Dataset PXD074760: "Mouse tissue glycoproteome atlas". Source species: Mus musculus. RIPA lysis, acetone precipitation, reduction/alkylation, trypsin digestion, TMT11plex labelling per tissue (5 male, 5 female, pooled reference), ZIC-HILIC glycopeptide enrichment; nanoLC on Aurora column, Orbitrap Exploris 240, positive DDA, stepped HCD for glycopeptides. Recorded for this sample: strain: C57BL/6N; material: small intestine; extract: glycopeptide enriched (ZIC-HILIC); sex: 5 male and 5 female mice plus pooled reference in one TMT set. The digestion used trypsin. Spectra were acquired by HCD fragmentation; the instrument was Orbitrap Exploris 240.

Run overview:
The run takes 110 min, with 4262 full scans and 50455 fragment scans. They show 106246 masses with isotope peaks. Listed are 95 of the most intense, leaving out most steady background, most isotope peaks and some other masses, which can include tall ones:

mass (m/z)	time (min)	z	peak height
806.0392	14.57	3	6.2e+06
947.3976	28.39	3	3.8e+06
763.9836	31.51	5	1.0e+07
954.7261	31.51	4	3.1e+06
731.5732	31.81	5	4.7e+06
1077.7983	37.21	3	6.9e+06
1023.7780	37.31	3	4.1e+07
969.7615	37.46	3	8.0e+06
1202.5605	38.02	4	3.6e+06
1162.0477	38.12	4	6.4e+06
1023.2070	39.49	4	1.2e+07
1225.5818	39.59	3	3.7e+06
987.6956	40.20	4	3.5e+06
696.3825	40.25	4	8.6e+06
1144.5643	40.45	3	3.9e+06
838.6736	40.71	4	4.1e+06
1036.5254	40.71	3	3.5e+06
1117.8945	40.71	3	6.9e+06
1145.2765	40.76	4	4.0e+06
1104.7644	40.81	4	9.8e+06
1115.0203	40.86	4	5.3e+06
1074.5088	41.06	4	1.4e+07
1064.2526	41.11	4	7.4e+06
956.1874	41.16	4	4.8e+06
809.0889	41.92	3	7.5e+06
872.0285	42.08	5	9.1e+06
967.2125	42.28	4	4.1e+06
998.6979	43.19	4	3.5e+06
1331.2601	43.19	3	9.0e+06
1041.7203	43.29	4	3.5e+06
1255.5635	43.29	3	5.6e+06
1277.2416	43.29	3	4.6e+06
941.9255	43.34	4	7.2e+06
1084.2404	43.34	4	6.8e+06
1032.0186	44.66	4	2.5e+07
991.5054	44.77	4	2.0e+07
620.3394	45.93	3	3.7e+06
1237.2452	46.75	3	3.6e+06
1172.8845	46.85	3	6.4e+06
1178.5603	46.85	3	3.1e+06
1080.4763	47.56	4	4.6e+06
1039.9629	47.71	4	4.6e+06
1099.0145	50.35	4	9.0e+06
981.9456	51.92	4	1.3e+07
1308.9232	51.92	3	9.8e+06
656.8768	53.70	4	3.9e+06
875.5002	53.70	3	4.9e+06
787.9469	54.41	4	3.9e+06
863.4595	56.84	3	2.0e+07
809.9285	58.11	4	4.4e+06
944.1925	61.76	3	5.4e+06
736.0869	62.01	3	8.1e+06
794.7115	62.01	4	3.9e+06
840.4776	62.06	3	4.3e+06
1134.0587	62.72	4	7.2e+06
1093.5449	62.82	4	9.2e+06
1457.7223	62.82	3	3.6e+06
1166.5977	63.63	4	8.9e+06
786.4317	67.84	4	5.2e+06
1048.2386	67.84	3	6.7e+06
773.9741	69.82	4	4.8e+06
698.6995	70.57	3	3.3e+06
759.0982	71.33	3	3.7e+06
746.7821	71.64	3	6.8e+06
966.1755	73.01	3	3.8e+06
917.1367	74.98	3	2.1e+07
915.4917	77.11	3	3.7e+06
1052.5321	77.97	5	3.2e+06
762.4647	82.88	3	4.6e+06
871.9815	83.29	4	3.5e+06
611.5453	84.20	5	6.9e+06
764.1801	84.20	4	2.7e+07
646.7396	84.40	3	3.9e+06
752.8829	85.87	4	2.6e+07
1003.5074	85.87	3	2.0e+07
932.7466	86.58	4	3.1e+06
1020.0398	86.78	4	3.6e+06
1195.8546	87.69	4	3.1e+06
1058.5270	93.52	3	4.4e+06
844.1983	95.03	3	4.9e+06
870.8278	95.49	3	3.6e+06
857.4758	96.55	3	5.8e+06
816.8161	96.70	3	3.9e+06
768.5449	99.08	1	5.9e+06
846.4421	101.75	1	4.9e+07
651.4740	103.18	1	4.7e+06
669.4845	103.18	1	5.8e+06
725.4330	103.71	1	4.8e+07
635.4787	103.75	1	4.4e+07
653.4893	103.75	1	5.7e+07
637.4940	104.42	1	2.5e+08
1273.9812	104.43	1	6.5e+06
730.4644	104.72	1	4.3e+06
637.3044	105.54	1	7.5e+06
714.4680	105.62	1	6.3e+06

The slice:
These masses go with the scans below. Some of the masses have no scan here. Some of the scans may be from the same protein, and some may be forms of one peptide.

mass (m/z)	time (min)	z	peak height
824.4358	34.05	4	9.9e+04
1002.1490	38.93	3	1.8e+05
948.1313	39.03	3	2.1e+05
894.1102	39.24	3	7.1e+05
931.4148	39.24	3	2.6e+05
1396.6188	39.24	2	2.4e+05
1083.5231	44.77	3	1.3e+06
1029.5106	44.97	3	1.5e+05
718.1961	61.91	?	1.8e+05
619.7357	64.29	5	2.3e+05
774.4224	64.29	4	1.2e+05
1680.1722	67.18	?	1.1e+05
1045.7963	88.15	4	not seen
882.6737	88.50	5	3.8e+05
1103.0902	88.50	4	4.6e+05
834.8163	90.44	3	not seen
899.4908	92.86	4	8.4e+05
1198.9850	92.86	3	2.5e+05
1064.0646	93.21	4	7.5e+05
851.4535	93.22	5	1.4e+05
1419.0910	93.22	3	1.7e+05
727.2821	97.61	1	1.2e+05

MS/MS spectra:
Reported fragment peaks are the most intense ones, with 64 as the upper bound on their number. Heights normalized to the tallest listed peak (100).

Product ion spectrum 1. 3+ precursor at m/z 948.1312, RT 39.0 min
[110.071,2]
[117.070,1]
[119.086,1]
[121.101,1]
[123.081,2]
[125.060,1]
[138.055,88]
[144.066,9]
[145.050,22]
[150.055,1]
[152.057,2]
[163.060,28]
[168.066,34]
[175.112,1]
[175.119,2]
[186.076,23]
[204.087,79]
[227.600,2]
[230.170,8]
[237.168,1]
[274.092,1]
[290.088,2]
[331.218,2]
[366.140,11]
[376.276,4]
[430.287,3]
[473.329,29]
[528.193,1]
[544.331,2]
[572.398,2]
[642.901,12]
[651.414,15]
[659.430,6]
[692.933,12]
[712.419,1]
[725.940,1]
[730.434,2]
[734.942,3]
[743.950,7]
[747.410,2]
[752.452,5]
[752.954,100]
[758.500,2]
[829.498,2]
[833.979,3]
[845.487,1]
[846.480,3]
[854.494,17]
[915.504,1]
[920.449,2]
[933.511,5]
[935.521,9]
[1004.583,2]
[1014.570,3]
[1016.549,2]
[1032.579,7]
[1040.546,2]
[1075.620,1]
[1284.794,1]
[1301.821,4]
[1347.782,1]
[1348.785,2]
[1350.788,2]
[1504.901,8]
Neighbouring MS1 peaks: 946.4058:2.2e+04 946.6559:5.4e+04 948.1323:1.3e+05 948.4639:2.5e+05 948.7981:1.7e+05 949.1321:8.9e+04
Assignments: 376.276 y1 +K[TMT6plex]; 473.329 y2 +P; 237.168 y2^2; 572.398 y3 +V; 659.430 y4 +S; 758.500 y5 +V; 331.218 b1 +[TMT6plex]-T; 430.287 b2 +V; 544.331 b3 +N; 730.434 b5 +VS; 829.498 b6 +V; 712.419 b5-18; 138.055 ox HexNAc fragment; 144.066 ox HexNAc fragment; 168.066 ox HexNAc-2H2O; 186.076 ox HexNAc-H2O; 204.087 ox HexNAc; 366.140 ox HexHexNAc; 528.193 ox Hex2HexNAc; 651.414 Y0^2; 752.954 Y1^2; 854.494 Y2^2; 935.521 Y3^2; 1016.549 Y4^2; 1301.821 Y0; 1504.901 Y1; 230.170 tag ion
Possible sequences:
* [TMT6plex]-TVNVSVPK[TMT6plex] carrying about 1541 Da of N-glycan of unsettled composition (prob. 90%)
Source protein: Lipid scramblase CLPTM1L (Clptm1l, Q8BXA5)

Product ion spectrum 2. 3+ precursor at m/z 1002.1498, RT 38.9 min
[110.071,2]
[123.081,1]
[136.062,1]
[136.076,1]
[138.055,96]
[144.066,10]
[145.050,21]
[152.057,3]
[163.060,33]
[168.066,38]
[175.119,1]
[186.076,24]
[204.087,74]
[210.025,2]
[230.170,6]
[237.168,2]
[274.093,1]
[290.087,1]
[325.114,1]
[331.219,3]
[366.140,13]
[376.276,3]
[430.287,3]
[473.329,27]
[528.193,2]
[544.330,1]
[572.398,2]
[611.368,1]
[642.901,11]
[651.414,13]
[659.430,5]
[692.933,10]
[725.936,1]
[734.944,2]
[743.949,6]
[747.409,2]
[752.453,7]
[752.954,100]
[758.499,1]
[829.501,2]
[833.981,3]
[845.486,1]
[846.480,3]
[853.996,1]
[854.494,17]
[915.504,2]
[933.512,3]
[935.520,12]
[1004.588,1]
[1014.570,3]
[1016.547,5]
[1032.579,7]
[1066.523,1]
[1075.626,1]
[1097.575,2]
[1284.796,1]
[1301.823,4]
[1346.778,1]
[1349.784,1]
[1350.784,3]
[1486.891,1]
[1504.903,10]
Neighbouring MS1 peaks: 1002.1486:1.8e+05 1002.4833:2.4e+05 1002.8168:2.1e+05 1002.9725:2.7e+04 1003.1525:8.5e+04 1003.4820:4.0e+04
Assignments: 376.276 y1 +K[TMT6plex]; 473.329 y2 +P; 237.168 y2^2; 572.398 y3 +V; 659.430 y4 +S; 758.499 y5 +V; 331.219 b1 +[TMT6plex]-T; 430.287 b2 +V; 544.330 b3 +N; 829.501 b6 +VSV; 138.055 ox HexNAc fragment; 144.066 ox HexNAc fragment; 168.066 ox HexNAc-2H2O; 186.076 ox HexNAc-H2O; 204.087 ox HexNAc; 366.140 ox HexHexNAc; 528.193 ox Hex2HexNAc; 651.414 Y0^2; 752.954 Y1^2; 854.494 Y2^2; 935.520 Y3^2; 1016.547 Y4^2; 1097.575 Y5^2; 1301.823 Y0; 1504.903 Y1; 230.170 tag ion
Possible sequences:
* [TMT6plex]-TVNVSVPK[TMT6plex] carrying about 1703 Da of N-glycan of unsettled composition (prob. 90%)
Source protein: Lipid scramblase CLPTM1L (Clptm1l, Q8BXA5)

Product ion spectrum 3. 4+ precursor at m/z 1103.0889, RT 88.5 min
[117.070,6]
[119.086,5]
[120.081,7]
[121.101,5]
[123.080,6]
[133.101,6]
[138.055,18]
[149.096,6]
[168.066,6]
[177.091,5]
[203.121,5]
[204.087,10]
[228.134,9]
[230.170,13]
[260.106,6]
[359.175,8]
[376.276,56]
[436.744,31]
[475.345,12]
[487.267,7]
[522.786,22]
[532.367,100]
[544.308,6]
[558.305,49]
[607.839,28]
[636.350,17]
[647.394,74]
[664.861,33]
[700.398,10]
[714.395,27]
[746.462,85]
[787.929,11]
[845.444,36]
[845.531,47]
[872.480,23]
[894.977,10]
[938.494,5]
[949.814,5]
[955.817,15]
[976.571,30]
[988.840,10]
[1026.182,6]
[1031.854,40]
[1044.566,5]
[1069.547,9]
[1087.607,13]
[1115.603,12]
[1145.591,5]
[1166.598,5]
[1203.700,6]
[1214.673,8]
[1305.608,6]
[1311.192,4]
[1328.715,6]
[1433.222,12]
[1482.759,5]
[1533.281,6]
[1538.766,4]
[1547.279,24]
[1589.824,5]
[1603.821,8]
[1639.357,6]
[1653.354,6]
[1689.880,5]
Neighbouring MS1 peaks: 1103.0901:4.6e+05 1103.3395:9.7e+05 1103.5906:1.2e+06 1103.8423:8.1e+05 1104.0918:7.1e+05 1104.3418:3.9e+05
Assignments: 376.276 y1 +K[TMT6plex]; 475.345 y2 +V; 532.367 y3 +G; 647.394 y4 +D; 746.462 y5 +V; 845.531 y6 +V; 976.571 y7 +M; 1203.700 y9 +VQ; 1311.192 y22^2; 872.480 b7; 436.744 b7^2; 487.267 b8^2 +T; 1044.566 b9 +A; 522.786 b9^2; 1115.603 b10 +A; 558.305 b10^2; 1214.673 b11 +V; 607.839 b11^2; 636.350 b12^2 +G; 1328.715 b13 +G; 664.861 b13^2; 714.395 b14^2 +V; 787.929 b15^2 +F; 1689.880 b16 +D; 845.444 b16^2; 894.977 b17^2 +V; 938.494 b18^2 +S; 1166.598 b22^2; 1433.222 b27^2; 955.817 b27^3; 1482.759 b28^2 +V; 988.840 b28^3; 1547.279 b29^2 +E; 1031.854 b29^3; 1603.821 b30^2 +L; 1069.547 b30^3; 1653.354 b31^2 +V; 1087.607 y8-17; 544.308 y8-17^2; 1589.824 y28-17^2; 1639.357 y29-17^2; 1538.766 b29-17^2; 228.134 internal VQ; 260.106 internal QM; 359.175 internal VQM; 120.081 imm F; 230.170 tag ion
Possible sequences:
* [TMT6plex]-RGTGGVDTAAVGGVFDVSNADRLGFSEVELVQMVVDGVK[TMT6plex] (prob. 99%)
Source protein: Creatine kinase B-type (Ckb, Q04447)

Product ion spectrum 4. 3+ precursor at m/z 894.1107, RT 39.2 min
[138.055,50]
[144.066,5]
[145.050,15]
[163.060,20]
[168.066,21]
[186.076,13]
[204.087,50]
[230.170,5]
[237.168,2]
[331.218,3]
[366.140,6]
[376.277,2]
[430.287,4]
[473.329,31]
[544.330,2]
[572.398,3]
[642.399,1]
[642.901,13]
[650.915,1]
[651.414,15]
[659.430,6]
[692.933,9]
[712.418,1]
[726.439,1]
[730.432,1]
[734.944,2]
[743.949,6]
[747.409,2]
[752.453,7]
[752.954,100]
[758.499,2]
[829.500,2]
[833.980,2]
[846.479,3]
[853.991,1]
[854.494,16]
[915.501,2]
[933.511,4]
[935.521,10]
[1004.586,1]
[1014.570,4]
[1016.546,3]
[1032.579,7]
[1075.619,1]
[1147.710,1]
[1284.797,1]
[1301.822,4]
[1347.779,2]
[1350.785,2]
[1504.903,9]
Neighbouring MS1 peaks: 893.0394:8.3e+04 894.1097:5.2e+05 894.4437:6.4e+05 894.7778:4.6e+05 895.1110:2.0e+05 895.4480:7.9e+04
Assignments: 376.277 y1 +K[TMT6plex]; 473.329 y2 +P; 237.168 y2^2; 572.398 y3 +V; 659.430 y4 +S; 758.499 y5 +V; 331.218 b1 +[TMT6plex]-T; 430.287 b2 +V; 544.330 b3 +N; 730.432 b5 +VS; 829.500 b6 +V; 642.399 y4-17; 712.418 b5-18; 138.055 ox HexNAc fragment; 144.066 ox HexNAc fragment; 168.066 ox HexNAc-2H2O; 186.076 ox HexNAc-H2O; 204.087 ox HexNAc; 366.140 ox HexHexNAc; 651.414 Y0^2; 752.954 Y1^2; 854.494 Y2^2; 935.521 Y3^2; 1016.546 Y4^2; 1301.822 Y0; 1504.903 Y1; 230.170 tag ion
Possible sequences:
* [TMT6plex]-TVNVSVPK[TMT6plex], glycosylated (about 1378 Da of glycan, composition uncertain) (prob. 90%)
Source protein: Lipid scramblase CLPTM1L (Clptm1l, Q8BXA5)

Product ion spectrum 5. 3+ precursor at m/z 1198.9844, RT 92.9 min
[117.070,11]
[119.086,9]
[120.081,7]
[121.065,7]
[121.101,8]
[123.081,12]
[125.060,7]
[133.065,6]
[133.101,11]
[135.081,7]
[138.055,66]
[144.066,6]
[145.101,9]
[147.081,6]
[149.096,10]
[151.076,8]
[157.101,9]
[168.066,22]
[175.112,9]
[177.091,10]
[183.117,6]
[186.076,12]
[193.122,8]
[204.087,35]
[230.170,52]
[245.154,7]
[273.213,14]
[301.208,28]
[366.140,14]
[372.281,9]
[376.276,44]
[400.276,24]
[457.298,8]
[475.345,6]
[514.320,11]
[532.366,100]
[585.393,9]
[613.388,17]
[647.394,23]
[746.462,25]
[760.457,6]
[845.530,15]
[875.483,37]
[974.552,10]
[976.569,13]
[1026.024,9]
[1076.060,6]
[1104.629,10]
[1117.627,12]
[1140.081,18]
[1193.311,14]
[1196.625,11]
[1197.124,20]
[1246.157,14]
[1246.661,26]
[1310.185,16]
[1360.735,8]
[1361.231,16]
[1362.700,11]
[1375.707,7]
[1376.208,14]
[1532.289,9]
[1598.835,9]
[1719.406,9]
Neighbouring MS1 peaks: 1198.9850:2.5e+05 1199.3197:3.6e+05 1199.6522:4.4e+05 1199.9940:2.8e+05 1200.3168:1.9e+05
Compared with scan 3, this peptide measures about 814.40 Da lighter. Shared peaks include that scan's y1, y2, y3, y4, y5, y6 and y7. Shifted by that mass, divided by the ion's charge: scan 3's b10 to 301.208 (b1 here), b11 to 400.276 (b2 here), b13 to 514.320 (b4 here), b16 to 875.483 (b7 here), b27^2 to 1026.024 (b18^2 here).
Assignments: 376.276 y1 +K[TMT6plex]; 475.345 y2 +V; 532.366 y3 +G; 647.394 y4 +D; 746.462 y5 +V; 845.530 y6 +V; 976.569 y7 +M; 1104.629 y8 +Q; 1117.627 y18^2; 1360.735 y23^2; 301.208 b1 +[TMT6plex]-A; 400.276 b2 +V; 457.298 b3 +G; 514.320 b4 +G; 613.388 b5 +V; 760.457 b6 +F; 875.483 b7 +D; 974.552 b8 +V; 1246.661 b11 +SNA; 1026.024 b18^2; 1140.081 b20^2 +VE; 1196.625 b21^2 +L; 1246.157 b22^2 +V; 1310.185 b23^2 +Q; 1375.707 b24^2 +M; 1532.289 b27^2 +VVD; 273.213 a1; 372.281 a2; 585.393 a5; 1193.311 precursor-17^3; 120.081 imm F; 230.170 tag ion; 1197.124 b21^2+i; 1361.231 y23^2+i; 1376.208 b24^2+i
Possible sequences:
* [TMT6plex]-AVGGVFDVSNADRLGFSEVELVQMVVDGVK[TMT6plex] (prob. 99%)
Source protein: Creatine kinase B-type (Ckb, Q04447)

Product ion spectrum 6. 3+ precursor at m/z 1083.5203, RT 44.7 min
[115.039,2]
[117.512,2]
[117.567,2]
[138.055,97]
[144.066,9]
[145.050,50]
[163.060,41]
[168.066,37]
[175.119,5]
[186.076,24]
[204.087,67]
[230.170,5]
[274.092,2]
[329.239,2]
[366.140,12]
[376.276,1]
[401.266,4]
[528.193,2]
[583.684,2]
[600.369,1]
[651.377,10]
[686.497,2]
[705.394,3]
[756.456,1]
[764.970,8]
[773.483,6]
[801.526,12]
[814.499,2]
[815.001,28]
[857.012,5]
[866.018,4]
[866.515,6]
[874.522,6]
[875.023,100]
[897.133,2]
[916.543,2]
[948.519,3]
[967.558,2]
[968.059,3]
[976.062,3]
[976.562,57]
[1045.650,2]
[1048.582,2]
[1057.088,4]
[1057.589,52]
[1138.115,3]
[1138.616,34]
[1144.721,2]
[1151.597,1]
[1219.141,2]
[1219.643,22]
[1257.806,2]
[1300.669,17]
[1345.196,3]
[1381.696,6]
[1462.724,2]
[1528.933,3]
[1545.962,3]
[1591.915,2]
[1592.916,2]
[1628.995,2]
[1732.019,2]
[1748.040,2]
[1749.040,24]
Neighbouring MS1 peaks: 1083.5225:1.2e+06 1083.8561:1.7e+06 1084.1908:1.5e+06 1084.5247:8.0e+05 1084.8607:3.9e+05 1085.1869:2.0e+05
Assignments: 175.119 y1 +R; 329.239 b1 +[TMT6plex]-V; 686.497 b2 +K[TMT6plex]; 801.526 b3 +D; 401.266 b3^2; 1045.650 b5 +LM; 1144.721 b6 +V; 1257.806 b7 +I; 138.055 ox HexNAc fragment; 144.066 ox HexNAc fragment; 168.066 ox HexNAc-2H2O; 186.076 ox HexNAc-H2O; 204.087 ox HexNAc; 366.140 ox HexHexNAc; 528.193 ox Hex2HexNAc; 583.684 Y1^3; 651.377 Y2^3; 705.394 Y3^3; 773.483 Y0^2; 875.023 Y1^2; 976.562 Y2^2; 1057.589 Y3^2; 1138.616 Y4^2; 1219.643 Y5^2; 1545.962 Y0; 1749.040 Y1; 230.170 tag ion
Possible sequences:
* [TMT6plex]-VK[TMT6plex]DLMVIN[Glycan:HexNAc2Hex8]R (prob. 90%)
Source protein: Lipid scramblase CLPTM1L (Clptm1l, Q8BXA5)

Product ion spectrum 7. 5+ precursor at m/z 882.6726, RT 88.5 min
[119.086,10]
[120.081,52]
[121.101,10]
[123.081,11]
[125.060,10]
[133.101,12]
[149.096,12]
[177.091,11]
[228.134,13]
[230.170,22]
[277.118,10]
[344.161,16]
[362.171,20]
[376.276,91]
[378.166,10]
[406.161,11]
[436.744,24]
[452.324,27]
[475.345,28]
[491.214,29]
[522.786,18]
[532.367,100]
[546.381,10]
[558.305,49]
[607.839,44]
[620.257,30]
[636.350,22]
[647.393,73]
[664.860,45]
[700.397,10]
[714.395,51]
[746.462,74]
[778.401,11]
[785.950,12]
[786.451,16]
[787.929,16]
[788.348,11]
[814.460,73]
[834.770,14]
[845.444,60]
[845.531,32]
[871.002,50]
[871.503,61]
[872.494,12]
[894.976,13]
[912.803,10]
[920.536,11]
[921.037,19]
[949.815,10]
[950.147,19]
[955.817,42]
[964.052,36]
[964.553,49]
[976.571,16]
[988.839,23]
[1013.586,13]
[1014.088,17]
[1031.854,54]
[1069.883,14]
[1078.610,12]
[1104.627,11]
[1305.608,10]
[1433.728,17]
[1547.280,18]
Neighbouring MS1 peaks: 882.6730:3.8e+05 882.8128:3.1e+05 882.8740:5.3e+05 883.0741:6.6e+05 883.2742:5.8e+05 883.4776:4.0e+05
The same neutral mass as scan 3, at another charge and at about the same time. Recurring here: that scan's b29^3, y1, y2, y3, y4, y5, y6 and y7.
Assignments: 376.276 y1 +K[TMT6plex]; 475.345 y2 +V; 532.367 y3 +G; 647.393 y4 +D; 746.462 y5 +V; 845.531 y6 +V; 976.571 y7 +M; 1104.627 y8 +Q; 436.744 b7^2; 522.786 b9^2 +TA; 558.305 b10^2 +A; 607.839 b11^2 +V; 636.350 b12^2 +G; 664.860 b13^2 +G; 714.395 b14^2 +V; 787.929 b15^2 +F; 845.444 b16^2 +D; 894.976 b17^2 +V; 834.770 b24^3; 912.803 b26^3 +FS; 955.817 b27^3 +E; 988.839 b28^3 +V; 1547.280 b29^2 +E; 1031.854 b29^3; 228.134 internal VQ; 362.171 internal VFD; 120.081 imm F; 230.170 tag ion
Possible sequences:
* [TMT6plex]-RGTGGVDTAAVGGVFDVSNADRLGFSEVELVQMVVDGVK[TMT6plex] (prob. 99%)
Source protein: Creatine kinase B-type (Ckb, Q04447)

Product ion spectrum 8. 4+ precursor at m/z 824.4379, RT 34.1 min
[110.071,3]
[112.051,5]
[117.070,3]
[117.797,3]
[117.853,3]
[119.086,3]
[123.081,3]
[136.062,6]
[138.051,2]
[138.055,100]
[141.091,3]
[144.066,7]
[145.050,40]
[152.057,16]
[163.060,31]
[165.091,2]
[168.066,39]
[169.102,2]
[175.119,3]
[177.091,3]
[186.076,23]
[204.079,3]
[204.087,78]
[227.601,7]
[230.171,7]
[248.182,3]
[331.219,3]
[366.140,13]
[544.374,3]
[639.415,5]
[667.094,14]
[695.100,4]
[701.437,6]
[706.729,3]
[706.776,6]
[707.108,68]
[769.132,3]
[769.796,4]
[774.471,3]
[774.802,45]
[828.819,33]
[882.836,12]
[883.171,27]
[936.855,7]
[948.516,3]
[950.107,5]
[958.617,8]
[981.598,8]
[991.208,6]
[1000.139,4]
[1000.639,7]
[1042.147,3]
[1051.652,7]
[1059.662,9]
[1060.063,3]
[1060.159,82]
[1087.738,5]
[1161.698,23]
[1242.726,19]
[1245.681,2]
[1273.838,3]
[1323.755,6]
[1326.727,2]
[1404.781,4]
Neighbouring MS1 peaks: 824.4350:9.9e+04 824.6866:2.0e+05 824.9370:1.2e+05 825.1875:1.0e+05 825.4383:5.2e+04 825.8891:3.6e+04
Assignments: 175.119 y1 +R; 1087.738 y5; 544.374 y5^2; 1273.838 y7 +SV; 331.219 b1 +[TMT6plex]-T; 138.055 ox HexNAc fragment; 144.066 ox HexNAc fragment; 168.066 ox HexNAc-2H2O; 186.076 ox HexNAc-H2O; 204.087 ox HexNAc; 366.140 ox HexHexNAc; 639.415 Y0^3; 707.108 Y1^3; 774.802 Y2^3; 828.819 Y3^3; 882.836 Y4^3; 936.855 Y5^3; 958.617 Y0^2; 1060.159 Y1^2; 1161.698 Y2^2; 1242.726 Y3^2; 1323.755 Y4^2; 1404.781 Y5^2; 230.171 tag ion; 883.171 Y4^3+i
Possible sequences:
* [TMT6plex]-TVNVSVPK[TMT6plex]K[TMT6plex]TR, glycosylated (about 1379 Da of glycan, composition uncertain) (prob. 90%)
Source protein: Lipid scramblase CLPTM1L (Clptm1l, Q8BXA5)

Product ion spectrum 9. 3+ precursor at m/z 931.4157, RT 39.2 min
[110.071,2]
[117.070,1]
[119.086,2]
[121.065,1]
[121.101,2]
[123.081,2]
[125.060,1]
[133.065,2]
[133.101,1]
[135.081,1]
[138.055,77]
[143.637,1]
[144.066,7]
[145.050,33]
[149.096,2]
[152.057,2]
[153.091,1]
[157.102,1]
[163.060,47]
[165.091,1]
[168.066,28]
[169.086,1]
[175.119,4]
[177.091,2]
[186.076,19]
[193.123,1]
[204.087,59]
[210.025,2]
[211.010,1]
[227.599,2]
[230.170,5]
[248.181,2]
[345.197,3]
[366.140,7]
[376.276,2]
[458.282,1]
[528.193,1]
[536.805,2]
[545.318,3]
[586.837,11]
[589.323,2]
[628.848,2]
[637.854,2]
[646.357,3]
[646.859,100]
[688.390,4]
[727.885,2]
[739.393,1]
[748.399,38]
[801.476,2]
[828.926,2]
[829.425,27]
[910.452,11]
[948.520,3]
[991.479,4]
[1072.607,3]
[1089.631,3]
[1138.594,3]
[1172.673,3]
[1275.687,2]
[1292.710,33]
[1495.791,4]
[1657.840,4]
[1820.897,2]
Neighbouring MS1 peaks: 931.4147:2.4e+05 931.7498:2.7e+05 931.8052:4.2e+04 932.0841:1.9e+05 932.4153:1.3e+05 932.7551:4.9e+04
Assignments: 175.119 y1 +R; 345.197 b1 +[TMT6plex]-D; 458.282 b2 +L; 589.323 b3 +M; 688.390 b4 +V; 801.476 b5 +I; 138.055 ox HexNAc fragment; 144.066 ox HexNAc fragment; 168.066 ox HexNAc-2H2O; 186.076 ox HexNAc-H2O; 204.087 ox HexNAc; 366.140 ox HexHexNAc; 528.193 ox Hex2HexNAc; 545.318 Y0^2; 646.859 Y1^2; 748.399 Y2^2; 829.425 Y3^2; 910.452 Y4^2; 991.479 Y5^2; 1089.631 Y0; 1292.710 Y1; 1495.791 Y2; 1657.840 Y3; 230.170 tag ion
Possible sequences:
* [TMT6plex]-DLMVINR, glycosylated (about 1703 Da of glycan, composition uncertain) (prob. 90%)
Source protein: Lipid scramblase CLPTM1L (Clptm1l, Q8BXA5)

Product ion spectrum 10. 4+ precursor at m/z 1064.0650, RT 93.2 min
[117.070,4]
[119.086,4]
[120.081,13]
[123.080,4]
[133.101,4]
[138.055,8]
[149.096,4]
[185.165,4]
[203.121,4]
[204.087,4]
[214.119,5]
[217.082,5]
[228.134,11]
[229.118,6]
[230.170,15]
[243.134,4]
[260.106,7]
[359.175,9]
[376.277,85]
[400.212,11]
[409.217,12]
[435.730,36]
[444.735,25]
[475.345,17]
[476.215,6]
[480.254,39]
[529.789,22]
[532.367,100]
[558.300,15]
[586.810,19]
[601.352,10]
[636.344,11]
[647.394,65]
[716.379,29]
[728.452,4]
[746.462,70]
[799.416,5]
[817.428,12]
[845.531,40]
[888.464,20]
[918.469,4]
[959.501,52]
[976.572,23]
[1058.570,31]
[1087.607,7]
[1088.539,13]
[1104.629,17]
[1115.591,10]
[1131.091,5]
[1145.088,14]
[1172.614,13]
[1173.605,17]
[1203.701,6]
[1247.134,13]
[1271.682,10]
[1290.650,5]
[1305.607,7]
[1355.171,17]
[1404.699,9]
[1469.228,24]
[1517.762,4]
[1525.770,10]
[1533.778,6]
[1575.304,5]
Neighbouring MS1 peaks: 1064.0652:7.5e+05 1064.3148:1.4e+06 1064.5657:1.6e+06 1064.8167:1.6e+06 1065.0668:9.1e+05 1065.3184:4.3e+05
Relative to scan 3, this peptide measures about 156.10 Da lighter. The peaks in common include scan 3's y1, y2, y3, y4, y5, y6, y7 and y9. Shifted by that mass: scan 3's b7 to 716.379 (b6 here), b9 to 888.464 (b8 here), b10 to 959.501 (b9 here), b11 to 1058.570 (b10 here), b13 to 1172.614 (b12 here).
Assignments: 376.277 y1 +K[TMT6plex]; 475.345 y2 +V; 532.367 y3 +G; 647.394 y4 +D; 746.462 y5 +V; 845.531 y6 +V; 976.572 y7 +M; 1104.629 y8 +Q; 1203.701 y9 +V; 601.352 b5; 716.379 b6 +D; 817.428 b7 +T; 888.464 b8 +A; 959.501 b9 +A; 1058.570 b10 +V; 1115.591 b11 +G; 1172.614 b12 +G; 1271.682 b13 +V; 1533.778 b15 +FD; 1088.539 b21^2; 1145.088 b22^2 +L; 1173.605 b23^2 +G; 1247.134 b24^2 +F; 1290.650 b25^2 +S; 1355.171 b26^2 +E; 1404.699 b27^2 +V; 1469.228 b28^2 +E; 1525.770 b29^2 +L; 1575.304 b30^2 +V; 728.452 y5-18; 1087.607 y8-17; 799.416 b7-18; 214.119 internal GGV; 217.082 internal DT; 228.134 internal VQ; 229.118 internal EV; 243.134 internal EL; 260.106 internal QM; 359.175 internal VQM; 120.081 imm F; 230.170 tag ion
Possible sequences:
* [TMT6plex]-GTGGVDTAAVGGVFDVSNADRLGFSEVELVQMVVDGVK[TMT6plex] (prob. 99%)
Source protein: Creatine kinase B-type (Ckb, Q04447)

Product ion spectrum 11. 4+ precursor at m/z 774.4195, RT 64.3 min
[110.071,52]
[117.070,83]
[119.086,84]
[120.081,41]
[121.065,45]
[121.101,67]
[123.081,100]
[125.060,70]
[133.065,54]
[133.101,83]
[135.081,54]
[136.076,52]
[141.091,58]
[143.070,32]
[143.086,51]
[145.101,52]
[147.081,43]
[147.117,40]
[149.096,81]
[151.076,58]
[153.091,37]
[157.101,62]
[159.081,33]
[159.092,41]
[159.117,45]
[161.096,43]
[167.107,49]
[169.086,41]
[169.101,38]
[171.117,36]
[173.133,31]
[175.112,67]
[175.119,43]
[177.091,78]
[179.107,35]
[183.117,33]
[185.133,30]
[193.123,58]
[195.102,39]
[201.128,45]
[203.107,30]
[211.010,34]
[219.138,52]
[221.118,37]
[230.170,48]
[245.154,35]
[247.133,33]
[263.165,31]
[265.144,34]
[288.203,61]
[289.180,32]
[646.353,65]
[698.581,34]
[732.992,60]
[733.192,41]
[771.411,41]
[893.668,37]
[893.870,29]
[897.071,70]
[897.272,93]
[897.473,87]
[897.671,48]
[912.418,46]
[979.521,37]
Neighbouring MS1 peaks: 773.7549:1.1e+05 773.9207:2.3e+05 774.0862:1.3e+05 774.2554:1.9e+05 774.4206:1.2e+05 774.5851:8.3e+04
Assignments: 175.119 y1 +R; 288.203 y2 +L; 912.418 y7; 110.071 imm H; 120.081 imm F; 159.092 imm W; 230.170 tag ion
Possible sequences:
* [TMT6plex]-GIWHNDNK[TMT6plex]TFLVWINEEDHLR (prob. 60%)
Source protein: Creatine kinase B-type (Ckb, Q04447), if the peptide is right

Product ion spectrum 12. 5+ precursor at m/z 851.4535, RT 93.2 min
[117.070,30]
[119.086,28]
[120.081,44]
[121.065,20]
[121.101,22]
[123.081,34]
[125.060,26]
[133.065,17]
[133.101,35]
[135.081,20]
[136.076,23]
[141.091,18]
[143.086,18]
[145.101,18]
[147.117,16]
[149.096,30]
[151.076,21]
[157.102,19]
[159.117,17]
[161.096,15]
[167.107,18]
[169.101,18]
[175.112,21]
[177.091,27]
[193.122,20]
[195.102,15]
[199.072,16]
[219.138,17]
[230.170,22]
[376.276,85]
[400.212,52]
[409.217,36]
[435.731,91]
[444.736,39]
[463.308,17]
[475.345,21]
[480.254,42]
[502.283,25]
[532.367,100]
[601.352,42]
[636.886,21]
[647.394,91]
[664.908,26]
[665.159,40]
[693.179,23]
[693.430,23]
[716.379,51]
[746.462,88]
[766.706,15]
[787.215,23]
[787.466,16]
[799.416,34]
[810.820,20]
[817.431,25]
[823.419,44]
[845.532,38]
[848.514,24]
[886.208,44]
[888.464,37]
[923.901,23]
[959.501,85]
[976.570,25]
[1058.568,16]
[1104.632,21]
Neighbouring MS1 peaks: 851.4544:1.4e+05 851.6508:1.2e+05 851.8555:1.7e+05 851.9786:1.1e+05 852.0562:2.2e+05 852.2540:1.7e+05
Same neutral mass as scan 10, at another charge and at about the same time. Shared peaks include that scan's y1, y2, y3, y4, y5, y6, y7 and y8.
Assignments: 376.276 y1 +K[TMT6plex]; 475.345 y2 +V; 532.367 y3 +G; 647.394 y4 +D; 746.462 y5 +V; 845.532 y6 +V; 976.570 y7 +M; 1104.632 y8 +Q; 502.283 b4; 601.352 b5 +V; 716.379 b6 +D; 817.431 b7 +T; 888.464 b8 +A; 959.501 b9 +A; 1058.568 b10 +V; 799.416 b7-18; 120.081 imm F; 230.170 tag ion
Possible sequences:
* [TMT6plex]-GTGGVDTAAVGGVFDVSNADRLGFSEVELVQMVVDGVK[TMT6plex] (prob. 90%)
Source protein: Creatine kinase B-type (Ckb, Q04447)

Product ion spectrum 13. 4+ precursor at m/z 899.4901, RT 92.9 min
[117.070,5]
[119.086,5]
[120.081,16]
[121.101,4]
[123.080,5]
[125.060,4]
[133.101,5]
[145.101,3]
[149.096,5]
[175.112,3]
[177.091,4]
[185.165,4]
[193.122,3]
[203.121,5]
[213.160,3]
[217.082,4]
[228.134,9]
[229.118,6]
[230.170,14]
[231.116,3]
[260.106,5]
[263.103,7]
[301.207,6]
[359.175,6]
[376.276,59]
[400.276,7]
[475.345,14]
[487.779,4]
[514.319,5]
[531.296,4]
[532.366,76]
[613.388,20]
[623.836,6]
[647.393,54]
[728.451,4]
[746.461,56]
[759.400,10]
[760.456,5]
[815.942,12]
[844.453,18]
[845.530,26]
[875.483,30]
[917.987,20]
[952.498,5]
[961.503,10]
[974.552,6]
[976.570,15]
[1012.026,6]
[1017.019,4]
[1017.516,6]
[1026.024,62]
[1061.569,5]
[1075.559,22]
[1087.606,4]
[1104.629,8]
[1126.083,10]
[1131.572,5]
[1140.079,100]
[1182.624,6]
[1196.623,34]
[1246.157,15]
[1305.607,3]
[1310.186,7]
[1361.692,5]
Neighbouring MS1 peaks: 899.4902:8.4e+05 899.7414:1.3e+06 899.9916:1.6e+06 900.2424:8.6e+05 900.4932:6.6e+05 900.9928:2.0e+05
The same neutral mass as scan 5, in a different charge state and at about the same time. Shared peaks include scan 5's y1, y2, y3, y4, y5, y6, y7 and y8.
Assignments: 376.276 y1 +K[TMT6plex]; 475.345 y2 +V; 532.366 y3 +G; 647.393 y4 +D; 746.461 y5 +V; 845.530 y6 +V; 976.570 y7 +M; 1104.629 y8 +Q; 301.207 b1 +[TMT6plex]-A; 400.276 b2 +V; 514.319 b4 +GG; 613.388 b5 +V; 760.456 b6 +F; 875.483 b7 +D; 974.552 b8 +V; 1361.692 b12; 759.400 b13^2 +R; 815.942 b14^2 +L; 844.453 b15^2 +G; 917.987 b16^2 +F; 961.503 b17^2 +S; 1026.024 b18^2 +E; 1075.559 b19^2 +V; 1140.079 b20^2 +E; 1196.623 b21^2 +L; 1246.157 b22^2 +V; 1310.186 b23^2 +Q; 728.451 y5-18; 1087.606 y8-17; 952.498 b17-18^2; 1017.019 b18-18^2; 1017.516 b18-17^2; 1131.572 b20-17^2; 185.165 internal LV-28; 203.121 internal MV-28; 213.160 internal LV; 217.082 internal SE; 228.134 internal VQ; 229.118 internal EV; 231.116 internal MV; 260.106 internal QM; 263.103 internal FD; 359.175 internal VQM; 120.081 imm F; 230.170 tag ion
Possible sequences:
* [TMT6plex]-AVGGVFDVSNADRLGFSEVELVQMVVDGVK[TMT6plex] (prob. 99%)
Source protein: Creatine kinase B-type (Ckb, Q04447)

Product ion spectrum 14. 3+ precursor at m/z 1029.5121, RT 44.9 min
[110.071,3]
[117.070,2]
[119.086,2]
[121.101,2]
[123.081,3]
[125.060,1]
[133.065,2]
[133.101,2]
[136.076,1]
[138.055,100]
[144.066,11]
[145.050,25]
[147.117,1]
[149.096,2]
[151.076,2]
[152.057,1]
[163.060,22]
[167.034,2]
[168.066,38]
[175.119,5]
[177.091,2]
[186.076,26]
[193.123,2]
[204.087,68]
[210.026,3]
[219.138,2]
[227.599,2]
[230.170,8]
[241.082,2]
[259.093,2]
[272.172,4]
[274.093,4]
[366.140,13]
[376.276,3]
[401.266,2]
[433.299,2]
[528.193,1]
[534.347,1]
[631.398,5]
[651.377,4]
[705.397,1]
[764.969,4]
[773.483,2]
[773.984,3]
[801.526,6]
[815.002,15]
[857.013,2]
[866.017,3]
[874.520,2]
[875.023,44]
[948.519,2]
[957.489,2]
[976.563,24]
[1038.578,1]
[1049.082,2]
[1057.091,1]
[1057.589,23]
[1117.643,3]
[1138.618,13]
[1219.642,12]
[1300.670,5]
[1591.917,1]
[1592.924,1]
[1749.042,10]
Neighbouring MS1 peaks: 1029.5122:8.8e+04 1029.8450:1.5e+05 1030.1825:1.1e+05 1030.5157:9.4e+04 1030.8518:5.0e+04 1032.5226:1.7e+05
Assignments: 175.119 y1 +R; 801.526 b3 +[TMT6plex]-VK[TMT6plex]D; 401.266 b3^2; 138.055 ox HexNAc fragment; 144.066 ox HexNAc fragment; 168.066 ox HexNAc-2H2O; 186.076 ox HexNAc-H2O; 204.087 ox HexNAc; 366.140 ox HexHexNAc; 528.193 ox Hex2HexNAc; 651.377 Y2^3; 705.397 Y3^3; 773.483 Y0^2; 875.023 Y1^2; 976.563 Y2^2; 1057.589 Y3^2; 1138.618 Y4^2; 1219.642 Y5^2; 1749.042 Y1; 230.170 tag ion; 773.984 Y0^2+i
Possible sequences:
* [TMT6plex]-VK[TMT6plex]DLMVINR carrying about 1541 Da of N-glycan of unsettled composition (prob. 90%)
Source protein: Lipid scramblase CLPTM1L (Clptm1l, Q8BXA5)

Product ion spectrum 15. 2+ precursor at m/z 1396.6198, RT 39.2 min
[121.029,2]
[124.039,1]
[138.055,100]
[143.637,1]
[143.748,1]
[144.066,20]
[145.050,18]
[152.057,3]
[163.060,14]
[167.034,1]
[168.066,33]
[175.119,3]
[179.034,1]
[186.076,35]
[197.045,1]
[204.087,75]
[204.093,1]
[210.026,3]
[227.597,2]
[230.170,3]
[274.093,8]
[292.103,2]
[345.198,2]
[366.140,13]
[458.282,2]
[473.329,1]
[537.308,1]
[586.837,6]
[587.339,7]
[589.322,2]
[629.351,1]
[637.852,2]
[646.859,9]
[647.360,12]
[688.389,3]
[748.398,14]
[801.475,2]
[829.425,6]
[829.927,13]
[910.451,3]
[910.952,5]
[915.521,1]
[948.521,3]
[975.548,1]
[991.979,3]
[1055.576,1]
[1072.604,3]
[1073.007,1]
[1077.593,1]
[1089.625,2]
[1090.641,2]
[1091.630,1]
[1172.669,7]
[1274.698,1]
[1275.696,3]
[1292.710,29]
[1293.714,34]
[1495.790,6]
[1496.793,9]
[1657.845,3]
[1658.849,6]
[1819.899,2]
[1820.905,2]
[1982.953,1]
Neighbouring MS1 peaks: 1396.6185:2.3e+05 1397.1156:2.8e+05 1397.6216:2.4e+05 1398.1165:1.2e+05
Assignments: 175.119 y1 +R; 345.198 b1 +[TMT6plex]-D; 458.282 b2 +L; 589.322 b3 +M; 688.389 b4 +V; 801.475 b5 +I; 915.521 b6 +N; 138.055 ox HexNAc fragment; 144.066 ox HexNAc fragment; 168.066 ox HexNAc-2H2O; 186.076 ox HexNAc-H2O; 204.087 ox HexNAc; 366.140 ox HexHexNAc; 646.859 Y1^2; 748.398 Y2^2; 829.425 Y3^2; 910.451 Y4^2; 1089.625 Y0; 1292.710 Y1; 1495.790 Y2; 1657.845 Y3; 1819.899 Y4; 230.170 tag ion; 647.360 Y1^2+i; 829.927 Y3^2+i; 910.952 Y4^2+i; 1293.714 Y1+i; 1496.793 Y2+i; 1658.849 Y3+i; 1820.905 Y4+i
Possible sequences:
* [TMT6plex]-DLMVINR, glycosylated (about 1703 Da of glycan, composition uncertain) (prob. 90%)
Source protein: Lipid scramblase CLPTM1L (Clptm1l, Q8BXA5)

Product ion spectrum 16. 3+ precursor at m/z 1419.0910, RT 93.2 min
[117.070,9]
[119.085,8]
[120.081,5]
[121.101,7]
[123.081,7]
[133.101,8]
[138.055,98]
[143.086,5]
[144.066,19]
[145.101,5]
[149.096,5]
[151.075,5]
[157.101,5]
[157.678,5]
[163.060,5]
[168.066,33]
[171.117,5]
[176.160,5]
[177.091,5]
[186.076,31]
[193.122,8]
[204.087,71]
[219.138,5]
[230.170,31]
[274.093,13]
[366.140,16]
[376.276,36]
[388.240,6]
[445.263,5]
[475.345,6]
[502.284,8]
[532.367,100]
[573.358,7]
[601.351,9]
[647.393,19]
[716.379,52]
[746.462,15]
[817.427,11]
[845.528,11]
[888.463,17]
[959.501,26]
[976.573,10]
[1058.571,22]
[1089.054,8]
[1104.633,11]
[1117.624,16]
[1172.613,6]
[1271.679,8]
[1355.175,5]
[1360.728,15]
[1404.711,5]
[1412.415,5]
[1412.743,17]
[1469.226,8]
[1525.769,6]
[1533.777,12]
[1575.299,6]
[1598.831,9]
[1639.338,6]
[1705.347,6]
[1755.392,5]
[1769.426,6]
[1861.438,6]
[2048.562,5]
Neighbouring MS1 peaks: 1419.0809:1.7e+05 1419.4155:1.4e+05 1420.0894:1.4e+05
Assignments: 376.276 y1 +K[TMT6plex]; 475.345 y2 +V; 532.367 y3 +G; 647.393 y4 +D; 746.462 y5 +V; 845.528 y6 +V; 976.573 y7 +M; 1104.633 y8 +Q; 1117.624 y18^2; 1360.728 y23^2; 1769.426 y32^2; 388.240 b2 +[TMT6plex]-GT; 445.263 b3 +G; 502.284 b4 +G; 601.351 b5 +V; 716.379 b6 +D; 817.427 b7 +T; 888.463 b8 +A; 959.501 b9 +A; 1058.571 b10 +V; 1172.613 b12 +GG; 1271.679 b13 +V; 1533.777 b15 +FD; 1355.175 b26^2; 1404.711 b27^2 +V; 1469.226 b28^2 +E; 1525.769 b29^2 +L; 1575.299 b30^2 +V; 1639.338 b31^2 +Q; 1861.438 b35^2; 573.358 a5; 1412.415 precursor-18^3; 1412.743 precursor-17^3; 120.081 imm F; 230.170 tag ion
Possible sequences:
* [TMT6plex]-GTGGVDTAAVGGVFDVSNADRLGFSEVELVQMVVDGVK[TMT6plex] as its M+2 isotope (prob. 99%)
Source protein: Creatine kinase B-type (Ckb, Q04447)

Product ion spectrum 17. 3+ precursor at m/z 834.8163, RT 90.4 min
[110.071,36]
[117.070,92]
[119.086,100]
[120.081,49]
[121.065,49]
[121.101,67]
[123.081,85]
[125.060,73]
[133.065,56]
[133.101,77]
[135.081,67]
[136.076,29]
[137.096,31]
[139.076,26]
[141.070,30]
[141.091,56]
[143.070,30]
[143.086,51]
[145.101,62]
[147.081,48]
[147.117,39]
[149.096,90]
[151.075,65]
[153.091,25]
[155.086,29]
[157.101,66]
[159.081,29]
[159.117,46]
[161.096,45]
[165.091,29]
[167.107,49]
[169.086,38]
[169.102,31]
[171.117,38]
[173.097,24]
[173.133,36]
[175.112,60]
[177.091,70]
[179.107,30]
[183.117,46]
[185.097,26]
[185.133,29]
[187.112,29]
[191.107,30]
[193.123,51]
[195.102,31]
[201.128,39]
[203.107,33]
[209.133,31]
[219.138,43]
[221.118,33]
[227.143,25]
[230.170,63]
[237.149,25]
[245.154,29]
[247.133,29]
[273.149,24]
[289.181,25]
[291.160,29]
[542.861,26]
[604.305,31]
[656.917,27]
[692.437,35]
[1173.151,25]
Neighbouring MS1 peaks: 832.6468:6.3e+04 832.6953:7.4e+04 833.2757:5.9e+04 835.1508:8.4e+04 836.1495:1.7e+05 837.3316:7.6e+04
Assignments: 604.305 y6; 542.861 b6^2; 656.917 b8^2 +VE; 692.437 b9^2 +A; 230.170 tag ion
Possible sequences:
* [TMT6plex]-AIEK[TMT6plex]LAVEALSSLDGDLSGR (prob. 60%)
Source protein: Creatine kinase B-type (Ckb, Q04447), if the peptide is right

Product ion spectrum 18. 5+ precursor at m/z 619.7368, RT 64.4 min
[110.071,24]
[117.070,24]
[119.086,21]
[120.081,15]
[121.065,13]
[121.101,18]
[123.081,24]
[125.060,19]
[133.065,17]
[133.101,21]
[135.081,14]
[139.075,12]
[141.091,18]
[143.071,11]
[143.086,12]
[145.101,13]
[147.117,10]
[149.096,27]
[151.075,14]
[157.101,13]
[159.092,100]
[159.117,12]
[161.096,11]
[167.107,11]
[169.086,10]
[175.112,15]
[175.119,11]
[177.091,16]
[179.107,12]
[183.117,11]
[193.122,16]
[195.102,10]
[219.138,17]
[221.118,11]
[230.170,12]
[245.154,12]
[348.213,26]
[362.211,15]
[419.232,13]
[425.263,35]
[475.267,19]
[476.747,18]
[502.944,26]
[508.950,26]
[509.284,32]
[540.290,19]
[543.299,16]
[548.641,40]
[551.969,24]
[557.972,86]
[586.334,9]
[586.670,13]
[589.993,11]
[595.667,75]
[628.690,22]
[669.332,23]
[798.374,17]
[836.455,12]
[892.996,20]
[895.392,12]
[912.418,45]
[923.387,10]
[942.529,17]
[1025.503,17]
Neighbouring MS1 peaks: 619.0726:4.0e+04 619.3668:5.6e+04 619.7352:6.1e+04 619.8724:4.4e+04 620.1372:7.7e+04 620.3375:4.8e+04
Assignments: 175.119 y1 +R; 425.263 y3 +HL; 540.290 y4 +D; 669.332 y5 +E; 798.374 y6 +E; 912.418 y7 +N; 1025.503 y8 +I; 362.211 b4^2; 419.232 b5^2 +N; 476.747 b6^2 +D; 475.267 b8^3 +NK[TMT6plex]; 508.950 b9^3 +T; 836.455 b10^2 +F; 557.972 b10^3; 892.996 b11^2 +L; 595.667 b11^3; 942.529 b12^2 +V; 628.690 b12^3; 895.392 y7-17; 110.071 imm H; 120.081 imm F; 159.092 imm W; 230.170 tag ion; 509.284 b9^3+i
Possible sequences:
* [TMT6plex]-GIWHNDNK[TMT6plex]TFLVWINEEDHLR (prob. 99%)
Source protein: Creatine kinase B-type (Ckb, Q04447)

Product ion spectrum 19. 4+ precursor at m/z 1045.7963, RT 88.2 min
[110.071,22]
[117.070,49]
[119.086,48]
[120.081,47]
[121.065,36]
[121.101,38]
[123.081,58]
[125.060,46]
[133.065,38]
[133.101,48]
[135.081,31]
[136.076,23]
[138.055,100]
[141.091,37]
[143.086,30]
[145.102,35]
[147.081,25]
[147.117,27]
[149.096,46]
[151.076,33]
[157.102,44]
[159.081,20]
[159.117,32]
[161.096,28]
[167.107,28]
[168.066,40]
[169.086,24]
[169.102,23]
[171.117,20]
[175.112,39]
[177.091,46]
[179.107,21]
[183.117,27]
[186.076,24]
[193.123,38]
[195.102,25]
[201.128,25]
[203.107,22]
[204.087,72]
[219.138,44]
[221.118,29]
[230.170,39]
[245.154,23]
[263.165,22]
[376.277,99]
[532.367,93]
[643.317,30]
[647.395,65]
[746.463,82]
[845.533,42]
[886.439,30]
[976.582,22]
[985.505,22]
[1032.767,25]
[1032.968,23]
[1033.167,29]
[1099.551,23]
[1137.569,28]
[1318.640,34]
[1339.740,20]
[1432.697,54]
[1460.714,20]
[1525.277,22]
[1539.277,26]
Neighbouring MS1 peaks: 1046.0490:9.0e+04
Against scan 3, this peptide measures about 229.17 Da lighter. Recurring here: that scan's y1, y3, y4, y5 and y6. Moved by the same mass: that scan's b7 to 643.317, b10 to 886.439, b11 to 985.505, b13 to 1099.551, b16 to 1460.714.
Assignments: 376.277 y1 +K[TMT6plex]; 532.367 y3 +GV; 647.395 y4 +D; 746.463 y5 +V; 845.533 y6 +V; 643.317 b7; 886.439 b10 +TAA; 985.505 b11 +V; 1099.551 b13 +GG; 1460.714 b16 +VFD; 1318.640 b27^2; 1432.697 b29^2 +VE; 120.081 imm F; 230.170 tag ion
Possible sequences:
* RGTGGVDTAAVGGVFDVSNADRLGFSEVELVQMVVDGVK[TMT6plex] (prob. 90%)
Source protein: Creatine kinase B-type (Ckb, Q04447)

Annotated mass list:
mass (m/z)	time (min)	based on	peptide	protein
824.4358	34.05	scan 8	[TMT6plex]-TVNVSVPK[TMT6plex]K[TMT6plex]TR, glycosylated (about 1379 Da of glycan, composition uncertain)	Clptm1l
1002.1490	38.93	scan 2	[TMT6plex]-TVNVSVPK[TMT6plex] with an N-glycan of about 1703 Da, composition not settled	Clptm1l
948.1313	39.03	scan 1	[TMT6plex]-TVNVSVPK[TMT6plex] carrying about 1541 Da of N-glycan of unsettled composition	Clptm1l
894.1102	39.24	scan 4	[TMT6plex]-TVNVSVPK[TMT6plex] carrying about 1378 Da of N-glycan of unsettled composition	Clptm1l
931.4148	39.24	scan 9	[TMT6plex]-DLMVINR carrying about 1703 Da of N-glycan of unsettled composition	Clptm1l
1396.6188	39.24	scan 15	[TMT6plex]-DLMVINR, glycosylated (about 1703 Da of glycan, composition uncertain)	Clptm1l
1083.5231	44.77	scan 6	[TMT6plex]-VK[TMT6plex]DLMVIN[Glycan:HexNAc2Hex8]R	Clptm1l
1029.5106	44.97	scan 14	[TMT6plex]-VK[TMT6plex]DLMVINR carrying about 1541 Da of N-glycan of unsettled composition	Clptm1l
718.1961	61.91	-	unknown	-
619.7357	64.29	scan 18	[TMT6plex]-GIWHNDNK[TMT6plex]TFLVWINEEDHLR	Ckb
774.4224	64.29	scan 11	[TMT6plex]-GIWHNDNK[TMT6plex]TFLVWINEEDHLR (uncertain)	Ckb, if the peptide is right
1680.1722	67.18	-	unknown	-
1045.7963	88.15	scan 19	RGTGGVDTAAVGGVFDVSNADRLGFSEVELVQMVVDGVK[TMT6plex]	Ckb
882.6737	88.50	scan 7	[TMT6plex]-RGTGGVDTAAVGGVFDVSNADRLGFSEVELVQMVVDGVK[TMT6plex]	Ckb
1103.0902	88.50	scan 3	[TMT6plex]-RGTGGVDTAAVGGVFDVSNADRLGFSEVELVQMVVDGVK[TMT6plex]	Ckb
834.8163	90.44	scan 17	[TMT6plex]-AIEK[TMT6plex]LAVEALSSLDGDLSGR (uncertain)	Ckb, if the peptide is right
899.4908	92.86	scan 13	[TMT6plex]-AVGGVFDVSNADRLGFSEVELVQMVVDGVK[TMT6plex]	Ckb
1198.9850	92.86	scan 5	[TMT6plex]-AVGGVFDVSNADRLGFSEVELVQMVVDGVK[TMT6plex]	Ckb
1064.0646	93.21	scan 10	[TMT6plex]-GTGGVDTAAVGGVFDVSNADRLGFSEVELVQMVVDGVK[TMT6plex]	Ckb
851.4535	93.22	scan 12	[TMT6plex]-GTGGVDTAAVGGVFDVSNADRLGFSEVELVQMVVDGVK[TMT6plex]	Ckb
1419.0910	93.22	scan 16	[TMT6plex]-GTGGVDTAAVGGVFDVSNADRLGFSEVELVQMVVDGVK[TMT6plex] as its M+2 isotope	Ckb
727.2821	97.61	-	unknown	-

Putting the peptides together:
- Scans 1, 2, 4, 6, 8, 9, 14 and 15: 4 peptides of Lipid scramblase CLPTM1L (Clptm1l, Q8BXA5). These scans cover residues 89-99 and 223-231 of its 539 residues.
- Scans 3, 5, 7, 10, 12, 13, 16, 18 and 19: 4 peptides of Creatine kinase B-type (Ckb, Q04447). These scans cover residues 216-236 and 320-358 of its 381 residues. Scans 11 and 17 may belong here too.